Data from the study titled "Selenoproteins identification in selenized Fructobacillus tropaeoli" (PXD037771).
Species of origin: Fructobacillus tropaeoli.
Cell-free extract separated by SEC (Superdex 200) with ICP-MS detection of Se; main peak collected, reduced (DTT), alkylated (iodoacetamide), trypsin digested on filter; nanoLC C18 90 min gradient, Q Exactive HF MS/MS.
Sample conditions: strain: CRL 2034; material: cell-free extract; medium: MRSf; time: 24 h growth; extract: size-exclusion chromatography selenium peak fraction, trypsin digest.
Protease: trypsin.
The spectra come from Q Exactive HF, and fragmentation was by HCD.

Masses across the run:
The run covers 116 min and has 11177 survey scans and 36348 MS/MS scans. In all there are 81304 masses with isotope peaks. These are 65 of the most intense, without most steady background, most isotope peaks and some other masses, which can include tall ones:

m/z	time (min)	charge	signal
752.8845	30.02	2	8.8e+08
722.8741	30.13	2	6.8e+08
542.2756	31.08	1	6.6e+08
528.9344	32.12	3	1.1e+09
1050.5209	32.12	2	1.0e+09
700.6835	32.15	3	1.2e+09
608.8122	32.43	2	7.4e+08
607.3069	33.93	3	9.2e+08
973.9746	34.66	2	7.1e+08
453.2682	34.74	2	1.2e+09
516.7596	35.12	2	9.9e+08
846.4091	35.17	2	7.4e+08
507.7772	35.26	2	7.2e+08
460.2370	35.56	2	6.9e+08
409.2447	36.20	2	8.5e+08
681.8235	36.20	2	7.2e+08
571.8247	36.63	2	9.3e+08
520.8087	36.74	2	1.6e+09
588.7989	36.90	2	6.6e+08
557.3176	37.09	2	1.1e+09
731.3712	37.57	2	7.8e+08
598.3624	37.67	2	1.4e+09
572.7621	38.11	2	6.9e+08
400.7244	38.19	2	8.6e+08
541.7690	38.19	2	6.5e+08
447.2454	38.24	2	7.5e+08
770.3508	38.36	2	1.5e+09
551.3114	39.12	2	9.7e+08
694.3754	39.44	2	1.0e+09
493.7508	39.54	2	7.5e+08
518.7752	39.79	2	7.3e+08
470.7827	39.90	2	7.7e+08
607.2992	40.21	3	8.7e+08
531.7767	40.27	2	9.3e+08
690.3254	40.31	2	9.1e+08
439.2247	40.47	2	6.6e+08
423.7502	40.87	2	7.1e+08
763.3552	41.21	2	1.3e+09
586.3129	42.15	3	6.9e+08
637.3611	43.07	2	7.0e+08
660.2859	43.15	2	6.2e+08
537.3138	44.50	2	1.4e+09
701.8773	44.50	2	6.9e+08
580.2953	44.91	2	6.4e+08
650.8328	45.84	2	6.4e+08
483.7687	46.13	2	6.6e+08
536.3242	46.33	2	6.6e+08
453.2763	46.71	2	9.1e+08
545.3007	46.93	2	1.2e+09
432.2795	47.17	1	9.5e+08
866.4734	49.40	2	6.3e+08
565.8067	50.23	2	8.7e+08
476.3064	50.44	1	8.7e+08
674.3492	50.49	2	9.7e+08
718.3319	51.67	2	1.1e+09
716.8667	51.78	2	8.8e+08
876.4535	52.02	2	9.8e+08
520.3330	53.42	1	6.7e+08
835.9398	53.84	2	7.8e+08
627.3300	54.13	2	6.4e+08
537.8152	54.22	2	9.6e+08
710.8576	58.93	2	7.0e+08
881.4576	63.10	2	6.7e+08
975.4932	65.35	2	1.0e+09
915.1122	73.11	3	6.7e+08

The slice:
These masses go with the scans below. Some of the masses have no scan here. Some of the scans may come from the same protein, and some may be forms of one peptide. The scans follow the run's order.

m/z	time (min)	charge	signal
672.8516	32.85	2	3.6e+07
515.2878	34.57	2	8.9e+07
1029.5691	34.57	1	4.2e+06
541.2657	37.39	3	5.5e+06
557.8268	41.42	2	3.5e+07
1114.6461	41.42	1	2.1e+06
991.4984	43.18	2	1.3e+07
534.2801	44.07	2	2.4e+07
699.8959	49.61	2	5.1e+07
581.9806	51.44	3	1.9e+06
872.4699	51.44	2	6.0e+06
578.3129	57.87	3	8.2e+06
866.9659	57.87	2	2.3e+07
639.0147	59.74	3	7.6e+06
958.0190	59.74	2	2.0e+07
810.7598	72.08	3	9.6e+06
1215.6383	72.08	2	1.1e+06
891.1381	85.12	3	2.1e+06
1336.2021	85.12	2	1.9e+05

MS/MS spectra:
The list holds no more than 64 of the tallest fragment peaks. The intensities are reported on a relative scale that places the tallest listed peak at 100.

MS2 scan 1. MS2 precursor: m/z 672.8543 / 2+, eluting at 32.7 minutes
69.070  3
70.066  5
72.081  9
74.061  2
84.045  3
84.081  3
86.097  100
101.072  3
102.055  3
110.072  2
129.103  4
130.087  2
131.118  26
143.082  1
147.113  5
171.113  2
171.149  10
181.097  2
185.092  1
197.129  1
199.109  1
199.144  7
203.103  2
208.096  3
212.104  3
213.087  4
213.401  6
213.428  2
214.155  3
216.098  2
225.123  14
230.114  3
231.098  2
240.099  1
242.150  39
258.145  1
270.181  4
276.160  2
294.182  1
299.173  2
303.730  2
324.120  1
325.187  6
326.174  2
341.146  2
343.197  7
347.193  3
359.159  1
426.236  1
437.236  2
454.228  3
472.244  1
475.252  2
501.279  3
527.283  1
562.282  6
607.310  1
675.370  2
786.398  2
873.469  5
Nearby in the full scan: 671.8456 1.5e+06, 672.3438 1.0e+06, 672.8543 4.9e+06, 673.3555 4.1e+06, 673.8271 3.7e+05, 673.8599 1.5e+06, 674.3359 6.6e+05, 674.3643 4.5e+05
Explained peaks:
ion	m/z
imm L/I	86.097
b2	242.150
b2-NH3	225.123
b3	343.197
b3-H2O	325.187
y5	562.282
imm P	70.066
y8	873.469
y1	147.113
y1-H2O	129.103
internal TE-H2O	213.087
imm E-H2O	84.045
internal QT	230.114
b4-H2O	454.228
a2	214.155
y3	347.193
internal QT-H2O	212.104
imm E	102.055
imm K-NH3	84.081
imm Q	101.072
internal TE	231.098
y8++	437.236
y4	475.252
y1-NH3	130.087
internal PT-CO	171.113
b3-NH3	326.174
internal QTE-H2O	341.146
y6	675.370
internal SQ	216.098
internal PT-H2O	181.097
imm T	74.061
internal TE-CO	203.103
y2-H2O	258.145
internal QTE	359.159
internal PT	199.109
y11-H2O++	607.310
b4	472.244
internal PTLSQ	527.283
Matches:
#1 IQTEPTLSQAEK 0.99
From: DUF1542 domain-containing protein (FTRO_0010680, A0A3F3GW66)

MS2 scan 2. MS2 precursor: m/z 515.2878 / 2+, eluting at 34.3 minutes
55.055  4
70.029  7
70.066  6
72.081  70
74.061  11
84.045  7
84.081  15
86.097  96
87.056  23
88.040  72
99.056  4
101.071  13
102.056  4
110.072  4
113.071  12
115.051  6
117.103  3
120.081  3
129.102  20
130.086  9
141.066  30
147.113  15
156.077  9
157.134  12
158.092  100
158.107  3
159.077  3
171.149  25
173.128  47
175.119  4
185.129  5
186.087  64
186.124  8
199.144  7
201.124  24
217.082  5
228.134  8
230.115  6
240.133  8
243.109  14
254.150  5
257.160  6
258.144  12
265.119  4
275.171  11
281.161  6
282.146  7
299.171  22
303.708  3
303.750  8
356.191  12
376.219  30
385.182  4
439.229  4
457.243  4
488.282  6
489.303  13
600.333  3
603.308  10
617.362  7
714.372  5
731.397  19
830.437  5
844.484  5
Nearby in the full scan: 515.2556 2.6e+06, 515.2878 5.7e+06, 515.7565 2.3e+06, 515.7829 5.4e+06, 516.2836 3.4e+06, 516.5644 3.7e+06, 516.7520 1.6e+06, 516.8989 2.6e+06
Explained peaks:
ion	m/z
a2	158.092
imm L/I	86.097
b2	186.087
y3	376.219
a1	87.056
b3	299.171
y1-H2O	129.102
y6	731.397
imm K-NH3	84.081
y1	147.113
internal NQ	243.109
imm Q	101.071
y4	489.303
internal LNQ	356.191
y2-NH3	258.144
internal AL-CO	157.134
y2	275.171
imm T	74.061
y1-NH3	130.086
internal LN	228.134
b3-NH3	282.146
y5	617.362
imm Q-NH3	84.045
b3-H2O	281.161
internal TQ	230.115
y2-H2O	257.160
y7	844.484
internal AL	185.129
y6-NH3	714.372
internal NQLT	457.243
y5-NH3	600.333
Matches:
#1 NALNQLTQK 0.99
From: DUF1542 domain-containing protein (FTRO_0010680, A0A3F3GW66)

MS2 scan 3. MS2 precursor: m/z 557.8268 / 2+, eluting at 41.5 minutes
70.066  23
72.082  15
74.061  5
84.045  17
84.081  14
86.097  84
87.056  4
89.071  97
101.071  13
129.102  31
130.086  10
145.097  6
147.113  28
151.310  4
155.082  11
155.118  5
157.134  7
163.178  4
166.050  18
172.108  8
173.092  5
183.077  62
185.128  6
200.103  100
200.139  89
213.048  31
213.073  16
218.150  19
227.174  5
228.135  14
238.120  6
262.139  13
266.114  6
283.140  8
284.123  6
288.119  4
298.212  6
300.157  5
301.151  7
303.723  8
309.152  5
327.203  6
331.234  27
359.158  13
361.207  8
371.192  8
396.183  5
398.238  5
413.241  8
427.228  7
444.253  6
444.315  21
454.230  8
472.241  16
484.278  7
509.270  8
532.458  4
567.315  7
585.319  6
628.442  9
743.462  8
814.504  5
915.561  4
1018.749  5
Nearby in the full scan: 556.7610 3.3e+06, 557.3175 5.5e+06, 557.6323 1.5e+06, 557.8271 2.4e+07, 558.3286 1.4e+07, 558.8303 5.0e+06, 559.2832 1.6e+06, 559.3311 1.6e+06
Explained peaks:
ion	m/z
b2	200.103
y2-H2O	200.139
imm L/I	86.097
b2-NH3	183.077
y1-H2O	129.102
y1	147.113
y3	331.234
y4	444.315
y2	218.150
imm Q-NH3	84.045
imm K-NH3	84.081
internal TADA	359.158
imm Q	101.071
y1-NH3	130.086
y6	628.442
internal DAII	413.241
y7	743.462
internal ADAI	371.192
a2	172.108
b3-H2O	283.140
b3	301.151
internal AII	298.212
b3-NH3	284.123
y8	814.504
internal DAI	300.157
imm T	74.061
y9	915.561
internal TAD	288.119
Matches:
#1 AQTADAIILAK 0.99
From: DUF1542 domain-containing protein (FTRO_0010680, A0A3F3GW66)

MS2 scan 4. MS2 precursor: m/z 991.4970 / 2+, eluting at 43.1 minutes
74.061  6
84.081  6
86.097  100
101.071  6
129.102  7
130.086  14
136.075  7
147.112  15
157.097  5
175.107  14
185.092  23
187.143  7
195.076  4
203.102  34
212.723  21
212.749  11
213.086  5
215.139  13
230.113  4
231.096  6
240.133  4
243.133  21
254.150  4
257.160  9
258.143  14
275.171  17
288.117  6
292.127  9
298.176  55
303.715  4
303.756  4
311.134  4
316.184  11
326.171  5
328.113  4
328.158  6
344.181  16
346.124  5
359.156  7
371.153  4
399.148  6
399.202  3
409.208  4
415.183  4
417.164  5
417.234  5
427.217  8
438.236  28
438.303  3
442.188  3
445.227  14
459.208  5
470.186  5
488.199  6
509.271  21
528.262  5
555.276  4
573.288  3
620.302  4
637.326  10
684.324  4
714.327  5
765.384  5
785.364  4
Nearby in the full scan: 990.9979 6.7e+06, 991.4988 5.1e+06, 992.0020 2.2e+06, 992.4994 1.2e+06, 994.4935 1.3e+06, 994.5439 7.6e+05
Explained peaks:
ion	m/z
imm L/I	86.097
b3-H2O	298.176
b2	203.102
y3	438.236
b2-H2O	185.092
y4	509.271
internal IE	243.133
y2	275.171
internal TIE	344.181
y1	147.112
y2-NH3	258.143
a2	175.107
y1-NH3	130.086
b4	445.227
internal TI	215.139
b3	316.184
y5	637.326
internal YQ	292.127
y2-H2O	257.160
b4-H2O	427.217
y1-H2O	129.102
internal TI-CO	187.143
imm Y	136.075
internal TDAA	359.156
internal QAQ	328.158
imm Q	101.071
internal TDA	288.117
imm K-NH3	84.081
internal ET	231.096
a1	74.061
b5-H2O	528.262
internal ET-H2O	213.086
b7-H2O	714.327
internal ETD	346.124
a4	417.234
internal ETDA	417.164
y6	765.384
internal IETD	459.208
internal TIE-H2O	326.171
internal ETD-H2O	328.113
internal TQ	230.113
b8-H2O	785.364
y5-NH3	620.302
Matches:
#1 TTIETDAALTQAQQAYQK as its M+1 isotope 0.99
From: DUF1542 domain-containing protein (FTRO_0010680, A0A3F3GW66)

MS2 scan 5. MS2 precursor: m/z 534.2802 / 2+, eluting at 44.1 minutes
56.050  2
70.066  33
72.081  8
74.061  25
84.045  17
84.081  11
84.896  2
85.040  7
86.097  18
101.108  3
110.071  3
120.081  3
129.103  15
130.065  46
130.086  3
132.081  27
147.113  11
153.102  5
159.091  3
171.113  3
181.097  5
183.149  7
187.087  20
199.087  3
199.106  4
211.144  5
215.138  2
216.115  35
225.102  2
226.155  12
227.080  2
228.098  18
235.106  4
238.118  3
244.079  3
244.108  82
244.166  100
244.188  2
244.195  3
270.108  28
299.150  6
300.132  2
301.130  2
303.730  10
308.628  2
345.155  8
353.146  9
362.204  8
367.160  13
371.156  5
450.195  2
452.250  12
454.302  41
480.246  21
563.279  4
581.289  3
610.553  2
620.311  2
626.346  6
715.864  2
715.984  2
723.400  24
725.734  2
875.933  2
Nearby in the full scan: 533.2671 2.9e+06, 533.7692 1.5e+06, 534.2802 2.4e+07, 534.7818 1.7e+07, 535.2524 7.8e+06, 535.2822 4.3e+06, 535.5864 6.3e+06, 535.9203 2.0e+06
Explained peaks:
ion	m/z
y2	244.166
b2	244.108
y4	454.302
a2	216.115
imm P	70.066
internal PGD	270.108
imm T	74.061
y7	723.400
internal PGDPI	480.246
imm L/I	86.097
y1-H2O	129.103
internal PGDP	367.160
y2-H2O	226.155
y1	147.113
imm K-NH3	84.081
b3	345.155
y7++	362.204
internal PI-CO	183.149
y6	626.346
internal TP-H2O	181.097
internal TPGD	371.156
internal PI	211.144
internal TP	199.106
imm K	101.108
y1-NH3	130.086
imm W	159.091
internal TP-CO	171.113
Matches:
#1 GWTPGDPIPK 0.99
From: DUF1542 domain-containing protein (FTRO_0010680, A0A3F3GW66)

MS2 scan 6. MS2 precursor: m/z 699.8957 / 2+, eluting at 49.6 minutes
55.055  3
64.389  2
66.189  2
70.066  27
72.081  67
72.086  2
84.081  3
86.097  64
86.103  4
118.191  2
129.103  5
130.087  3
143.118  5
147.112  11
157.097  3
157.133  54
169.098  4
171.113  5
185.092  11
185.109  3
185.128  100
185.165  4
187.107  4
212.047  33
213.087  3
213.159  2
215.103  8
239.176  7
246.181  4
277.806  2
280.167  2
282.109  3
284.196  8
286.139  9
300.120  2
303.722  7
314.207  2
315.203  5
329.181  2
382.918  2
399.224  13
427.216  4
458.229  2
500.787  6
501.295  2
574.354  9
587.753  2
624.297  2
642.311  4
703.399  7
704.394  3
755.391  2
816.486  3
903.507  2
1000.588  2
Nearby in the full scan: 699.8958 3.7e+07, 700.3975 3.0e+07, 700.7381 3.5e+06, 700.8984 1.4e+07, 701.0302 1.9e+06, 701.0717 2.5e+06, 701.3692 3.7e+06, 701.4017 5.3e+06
Explained peaks:
ion	m/z
b2	185.128
imm V	72.081
imm L/I	86.097
a2	157.133
imm P	70.066
b4	399.224
internal PS	185.092
y1	147.112
internal AVD	286.139
y5	574.354
internal VD	215.103
b3	284.196
y6	703.399
y9++	500.787
y1-H2O	129.103
internal AV-CO	143.118
internal AV	171.113
y2	246.181
internal VD-CO	187.107
internal PSIE	427.216
internal PSIESQ	642.311
internal IV-CO	185.165
internal DPS-H2O	282.109
y1-NH3	130.087
internal PS-CO	157.097
y7	816.486
internal DP	213.087
imm K-NH3	84.081
y8	903.507
internal SQI	329.181
internal DPS	300.120
internal IV	213.159
Matches:
#1 LAVDPSIESQIVK 0.99
From: DUF1542 domain-containing protein (FTRO_0010680, A0A3F3GW66)

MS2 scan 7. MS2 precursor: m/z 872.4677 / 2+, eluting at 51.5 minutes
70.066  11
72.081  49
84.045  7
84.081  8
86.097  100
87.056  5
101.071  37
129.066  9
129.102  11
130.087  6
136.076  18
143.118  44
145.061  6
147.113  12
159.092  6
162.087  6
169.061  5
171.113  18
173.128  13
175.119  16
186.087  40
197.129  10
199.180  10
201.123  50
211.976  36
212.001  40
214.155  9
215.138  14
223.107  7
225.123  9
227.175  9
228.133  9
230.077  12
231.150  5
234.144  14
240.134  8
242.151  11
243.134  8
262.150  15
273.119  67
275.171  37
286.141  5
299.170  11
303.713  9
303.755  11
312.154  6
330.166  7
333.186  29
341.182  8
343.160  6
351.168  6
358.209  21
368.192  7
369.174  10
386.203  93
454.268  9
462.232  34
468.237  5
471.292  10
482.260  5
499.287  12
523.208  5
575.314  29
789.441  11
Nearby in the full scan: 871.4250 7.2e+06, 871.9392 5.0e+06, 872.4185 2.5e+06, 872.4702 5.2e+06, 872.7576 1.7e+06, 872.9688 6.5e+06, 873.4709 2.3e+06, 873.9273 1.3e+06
Explained peaks:
ion	m/z
imm L/I	86.097
b4	386.203
internal SGQ	273.119
b2	201.123
imm V	72.081
internal GQ	186.087
imm Q	101.071
y4	462.232
y5	575.314
y3	333.186
a4	358.209
y1	175.119
y2	262.150
internal TI	215.138
a2	173.128
internal ND	230.077
b5	499.287
internal QI	242.151
internal GQI	299.170
y7	789.441
a5	471.292
internal TI-H2O	197.129
internal IL-CO	199.180
b4-NH3	369.174
internal IL	227.175
internal LE-H2O	225.123
internal QI-CO	214.155
internal LE	243.134
b3-H2O	240.134
b4-H2O	368.192
imm E-H2O	84.045
internal SG	145.061
b5-NH3	482.260
imm N	87.056
Matches:
#1 ISGQIQNDVTILEASR 0.99
From: DUF1542 domain-containing protein (FTRO_0010680, A0A3F3GW66)

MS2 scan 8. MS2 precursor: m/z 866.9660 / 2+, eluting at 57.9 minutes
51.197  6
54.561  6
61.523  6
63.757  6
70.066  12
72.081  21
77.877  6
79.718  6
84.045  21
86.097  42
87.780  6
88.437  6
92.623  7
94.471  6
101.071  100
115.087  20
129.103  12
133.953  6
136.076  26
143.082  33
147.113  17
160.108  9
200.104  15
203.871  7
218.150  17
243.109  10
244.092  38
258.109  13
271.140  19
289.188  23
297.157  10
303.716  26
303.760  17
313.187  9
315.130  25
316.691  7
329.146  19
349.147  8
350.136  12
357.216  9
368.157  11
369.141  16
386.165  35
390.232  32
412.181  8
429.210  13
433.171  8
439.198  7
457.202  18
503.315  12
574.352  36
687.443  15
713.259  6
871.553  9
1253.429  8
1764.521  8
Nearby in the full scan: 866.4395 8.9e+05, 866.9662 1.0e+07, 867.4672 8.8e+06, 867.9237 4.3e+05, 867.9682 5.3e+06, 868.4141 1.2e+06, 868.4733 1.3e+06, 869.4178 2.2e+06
Explained peaks:
ion	m/z
imm Q	101.071
imm L/I	86.097
internal QD	244.092
y6	574.352
b4	386.165
b2	143.082
y4	390.232
imm Y	136.076
internal AQD	315.130
y3	289.188
imm Q-NH3	84.045
a2	115.087
b3	271.140
b5	457.202
y1	147.113
y2	218.150
b4-NH3	369.141
y7	687.443
internal AQ	200.104
a5	429.210
y5	503.315
y1-H2O	129.103
internal DAY	350.136
b4-H2O	368.157
internal NQ	243.109
internal ALTA	357.216
y9	871.553
internal QAL	313.187
internal AYN	349.147
b5-H2O	439.198
Matches:
#1 AAQDAYNQALIALTAAK 0.99
From: DUF1542 domain-containing protein (FTRO_0010680, A0A3F3GW66)

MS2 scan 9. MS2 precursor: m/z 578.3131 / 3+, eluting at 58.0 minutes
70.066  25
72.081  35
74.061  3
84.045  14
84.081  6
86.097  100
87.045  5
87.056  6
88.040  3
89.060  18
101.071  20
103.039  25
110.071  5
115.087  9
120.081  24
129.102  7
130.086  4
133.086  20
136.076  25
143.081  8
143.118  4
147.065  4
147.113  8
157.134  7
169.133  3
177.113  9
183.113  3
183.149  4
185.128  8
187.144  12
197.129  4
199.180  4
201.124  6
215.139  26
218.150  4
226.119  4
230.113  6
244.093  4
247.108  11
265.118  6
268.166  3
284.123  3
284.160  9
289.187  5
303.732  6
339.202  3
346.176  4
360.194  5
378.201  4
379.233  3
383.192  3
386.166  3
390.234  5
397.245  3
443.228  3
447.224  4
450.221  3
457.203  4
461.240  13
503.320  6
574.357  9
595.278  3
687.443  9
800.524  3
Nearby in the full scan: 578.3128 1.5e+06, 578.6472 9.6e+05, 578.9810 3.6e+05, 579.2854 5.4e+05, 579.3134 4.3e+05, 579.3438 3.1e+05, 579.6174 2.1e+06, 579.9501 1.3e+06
Same neutral mass as scan 8, at another charge and at about the same time. The peaks in common include scan 8's b5, y1, y2, y3, y4, y5, y6 and y7.
Explained peaks:
ion	m/z
imm L/I	86.097
imm Y	136.076
imm Q	101.071
imm Q-NH3	84.045
a2	115.087
y6	574.357
y7	687.443
y1	147.113
b2	143.081
y1-H2O	129.102
imm N	87.056
y2-NH3	201.124
imm K-NH3	84.081
y5	503.320
y4	390.234
y3	289.187
y2	218.150
y1-NH3	130.086
b5	457.203
y1++	74.061
imm D	88.040
y8	800.524
b4	386.166
Matches:
#1 AAQDAYNQALIALTAAK 0.99
From: DUF1542 domain-containing protein (FTRO_0010680, A0A3F3GW66)

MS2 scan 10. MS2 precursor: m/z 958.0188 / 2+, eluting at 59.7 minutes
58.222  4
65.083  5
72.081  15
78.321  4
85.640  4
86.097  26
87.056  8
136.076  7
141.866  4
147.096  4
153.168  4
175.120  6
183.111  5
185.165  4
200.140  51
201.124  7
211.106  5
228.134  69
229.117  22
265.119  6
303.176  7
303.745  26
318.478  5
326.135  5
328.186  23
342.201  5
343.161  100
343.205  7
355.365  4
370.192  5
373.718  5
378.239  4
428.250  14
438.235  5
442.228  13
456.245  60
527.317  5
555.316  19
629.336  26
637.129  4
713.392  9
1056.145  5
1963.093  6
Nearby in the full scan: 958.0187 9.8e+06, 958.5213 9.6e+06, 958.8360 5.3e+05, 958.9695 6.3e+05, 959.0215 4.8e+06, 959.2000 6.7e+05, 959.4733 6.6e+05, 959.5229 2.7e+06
Explained peaks:
ion	m/z
b3	343.161
b2	228.134
b4	456.245
a2	200.140
y5	629.336
imm L/I	86.097
internal DLV	328.186
internal ID	229.117
b5	555.316
imm V	72.081
a4	428.250
a1	87.056
internal LS	201.124
imm Y	136.076
y2	303.176
y1	175.120
internal YT	265.119
b2-NH3	211.106
internal IDL	342.201
b3-NH3	326.135
a5	527.317
b4-H2O	438.235
internal LS-H2O	183.111
Matches:
#1 NIDLVYTPGLSLPTQQR 0.90
From: DUF1542 domain-containing protein (FTRO_0010680, A0A3F3GW66)

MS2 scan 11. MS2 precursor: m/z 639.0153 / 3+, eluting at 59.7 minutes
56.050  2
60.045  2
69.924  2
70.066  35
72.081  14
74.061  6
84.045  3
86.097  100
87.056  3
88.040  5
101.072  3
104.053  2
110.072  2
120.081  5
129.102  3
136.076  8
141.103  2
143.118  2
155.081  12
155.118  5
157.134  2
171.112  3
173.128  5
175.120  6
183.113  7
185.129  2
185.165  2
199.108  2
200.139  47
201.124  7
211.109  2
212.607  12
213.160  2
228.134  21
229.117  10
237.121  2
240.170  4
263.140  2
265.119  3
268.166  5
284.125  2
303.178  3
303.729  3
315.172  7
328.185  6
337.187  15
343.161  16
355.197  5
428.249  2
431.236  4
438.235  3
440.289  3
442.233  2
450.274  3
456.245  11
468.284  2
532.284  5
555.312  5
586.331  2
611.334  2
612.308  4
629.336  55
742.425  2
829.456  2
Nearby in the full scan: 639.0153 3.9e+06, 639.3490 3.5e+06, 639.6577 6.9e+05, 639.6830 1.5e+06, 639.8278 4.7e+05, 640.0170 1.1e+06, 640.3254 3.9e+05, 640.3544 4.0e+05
The same neutral mass as scan 10, at another charge and at about the same time. Shared peaks include scan 10's b2, b3, b4, b5, y1, y2 and y5.
Explained peaks:
ion	m/z
imm L/I	86.097
y5	629.336
a2	200.139
imm P	70.066
b2	228.134
b3	343.161
imm V	72.081
internal PG	155.081
b4	456.245
internal ID	229.117
imm Y	136.076
internal LS	201.124
y5++	315.172
internal LS-H2O	183.113
imm T	74.061
internal DLV	328.185
y1	175.120
b5	555.312
internal LS-CO	173.128
internal PGLS	355.197
y4	532.284
imm D	88.040
internal PGL	268.166
y3	431.236
y5-NH3	612.308
a1	87.056
internal GL	171.112
b4-H2O	438.235
imm Q	101.072
imm Q-NH3	84.045
y2	303.178
internal YT	265.119
internal TP	199.108
b2-NH3	211.109
internal LV-CO	185.165
a4	428.249
y7	829.456
internal GL-CO	143.118
y6	742.425
internal LV	213.160
imm S	60.045
internal VY	263.140
internal PGLSL	468.284
internal YT-CO	237.121
Matches:
#1 NIDLVYTPGLSLPTQQR 0.99
From: DUF1542 domain-containing protein (FTRO_0010680, A0A3F3GW66)

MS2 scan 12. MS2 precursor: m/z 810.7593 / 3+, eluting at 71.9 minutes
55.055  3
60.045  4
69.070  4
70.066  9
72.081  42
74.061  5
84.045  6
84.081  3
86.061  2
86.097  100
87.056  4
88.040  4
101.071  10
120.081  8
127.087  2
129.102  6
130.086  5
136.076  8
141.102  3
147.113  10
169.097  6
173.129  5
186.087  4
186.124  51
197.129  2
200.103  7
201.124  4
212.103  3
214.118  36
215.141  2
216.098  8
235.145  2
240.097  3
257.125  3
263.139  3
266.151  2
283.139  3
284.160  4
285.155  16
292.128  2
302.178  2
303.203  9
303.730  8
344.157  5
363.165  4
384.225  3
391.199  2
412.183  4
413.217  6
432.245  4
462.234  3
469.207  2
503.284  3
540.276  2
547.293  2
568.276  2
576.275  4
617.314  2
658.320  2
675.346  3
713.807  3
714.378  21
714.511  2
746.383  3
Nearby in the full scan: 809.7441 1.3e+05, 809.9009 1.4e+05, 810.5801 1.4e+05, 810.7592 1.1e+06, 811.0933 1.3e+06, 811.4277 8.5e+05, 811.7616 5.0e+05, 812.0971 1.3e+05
Explained peaks:
ion	m/z
imm L/I	86.097
a2	186.124
imm V	72.081
b2	214.118
y7	714.378
b3	285.155
imm Q	101.071
y1	147.113
y3	303.203
imm P	70.066
internal SQ	216.098
imm Y	136.076
internal AQ	200.103
imm E-H2O	84.045
b4	413.217
y1-H2O	129.102
y1++	74.061
internal SQQ	344.157
y1-NH3	130.086
internal SI-CO	173.129
b5	576.275
internal AN	186.087
y4	432.245
internal PNAE	412.183
a1	87.056
imm S	60.045
internal SI	201.124
internal AQY	363.165
imm K-NH3	84.081
b6	675.346
b7	746.383
internal PN	212.103
internal YV	263.139
internal VAQY	462.234
y5	503.284
internal QQ	257.125
internal VANV	384.225
internal PNA	283.139
b6-NH3	658.320
internal QY	292.128
internal IT-H2O	197.129
internal YV-CO	235.145
internal PNAEGV	568.276
internal IT	215.141
internal QYV	391.199
internal PNAEG	469.207
Matches:
#1 NVAQYVANVITSISQQPNAEGVK 0.99
From: DUF1542 domain-containing protein (FTRO_0010680, A0A3F3GW66)

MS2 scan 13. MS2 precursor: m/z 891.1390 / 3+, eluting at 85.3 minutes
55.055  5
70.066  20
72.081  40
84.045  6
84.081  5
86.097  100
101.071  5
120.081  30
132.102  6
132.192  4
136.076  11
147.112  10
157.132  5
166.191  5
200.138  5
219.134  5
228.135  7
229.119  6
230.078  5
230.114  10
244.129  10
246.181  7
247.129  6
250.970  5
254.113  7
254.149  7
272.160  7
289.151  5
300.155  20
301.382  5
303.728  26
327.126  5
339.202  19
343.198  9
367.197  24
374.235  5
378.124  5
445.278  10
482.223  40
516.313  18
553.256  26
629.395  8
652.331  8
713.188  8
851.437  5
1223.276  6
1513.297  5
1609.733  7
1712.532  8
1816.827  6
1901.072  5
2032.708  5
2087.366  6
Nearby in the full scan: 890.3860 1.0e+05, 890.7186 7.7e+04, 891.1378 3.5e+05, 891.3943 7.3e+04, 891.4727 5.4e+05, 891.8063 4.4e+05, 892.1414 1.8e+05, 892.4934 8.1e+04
Explained peaks:
ion	m/z
imm L/I	86.097
imm V	72.081
b5	482.223
imm F	120.081
b6	553.256
b4	367.197
internal ALD	300.155
a4	339.202
y5	516.313
internal QT	230.114
y1	147.112
internal TAA	244.129
y4	445.278
internal AVTA	343.198
b7	652.331
y6	629.395
internal QV	228.135
internal AVT-H2O	254.149
y2	246.181
internal AVT	272.160
b3	254.113
a1	84.045
internal LD	229.119
imm K-NH3	84.081
internal QV-CO	200.138
imm Q	101.071
y3	374.235
Matches:
#1 (pyro)-QAALDAVTAAVTGNTFQTADLIAAQVK 0.90
From: DUF1542 domain-containing protein (FTRO_0010680, A0A3F3GW66)

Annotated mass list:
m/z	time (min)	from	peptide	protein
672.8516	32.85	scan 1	IQTEPTLSQAEK	DUF1542 domain-containing protein (A0A3F3GW66)
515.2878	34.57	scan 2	NALNQLTQK	DUF1542 domain-containing protein (A0A3F3GW66)
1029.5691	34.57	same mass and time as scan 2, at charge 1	NALNQLTQK	DUF1542 domain-containing protein (A0A3F3GW66)
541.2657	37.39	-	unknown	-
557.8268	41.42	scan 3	AQTADAIILAK	DUF1542 domain-containing protein (A0A3F3GW66)
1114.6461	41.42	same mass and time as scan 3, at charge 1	AQTADAIILAK	DUF1542 domain-containing protein (A0A3F3GW66)
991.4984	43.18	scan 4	TTIETDAALTQAQQAYQK as its M+1 isotope	DUF1542 domain-containing protein (A0A3F3GW66)
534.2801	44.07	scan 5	GWTPGDPIPK	DUF1542 domain-containing protein (A0A3F3GW66)
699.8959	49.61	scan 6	LAVDPSIESQIVK	DUF1542 domain-containing protein (A0A3F3GW66)
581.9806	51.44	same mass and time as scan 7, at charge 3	ISGQIQNDVTILEASR	DUF1542 domain-containing protein (A0A3F3GW66)
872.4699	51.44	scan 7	ISGQIQNDVTILEASR	DUF1542 domain-containing protein (A0A3F3GW66)
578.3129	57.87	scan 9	AAQDAYNQALIALTAAK	DUF1542 domain-containing protein (A0A3F3GW66)
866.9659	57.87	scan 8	AAQDAYNQALIALTAAK	DUF1542 domain-containing protein (A0A3F3GW66)
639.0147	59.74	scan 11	NIDLVYTPGLSLPTQQR	DUF1542 domain-containing protein (A0A3F3GW66)
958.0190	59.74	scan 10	NIDLVYTPGLSLPTQQR	DUF1542 domain-containing protein (A0A3F3GW66)
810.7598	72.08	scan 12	NVAQYVANVITSISQQPNAEGVK	DUF1542 domain-containing protein (A0A3F3GW66)
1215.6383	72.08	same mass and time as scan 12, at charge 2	NVAQYVANVITSISQQPNAEGVK	DUF1542 domain-containing protein (A0A3F3GW66)
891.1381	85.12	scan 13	(pyro)-QAALDAVTAAVTGNTFQTADLIAAQVK	DUF1542 domain-containing protein (A0A3F3GW66)
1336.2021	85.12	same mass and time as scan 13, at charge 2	(pyro)-QAALDAVTAAVTGNTFQTADLIAAQVK	DUF1542 domain-containing protein (A0A3F3GW66)

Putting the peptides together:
- Scans 1, 2, 3, 4, 5, 6, 7, 8, 9, 10, 11, 12 and 13: 11 peptides of DUF1542 domain-containing protein (FTRO_0010680, A0A3F3GW66). These scans cover residues 216-238, 281-307, 376-386, 505-520, 526-548, 557-582, 588-605, 671-682 and 769-785 of its 1015 residues.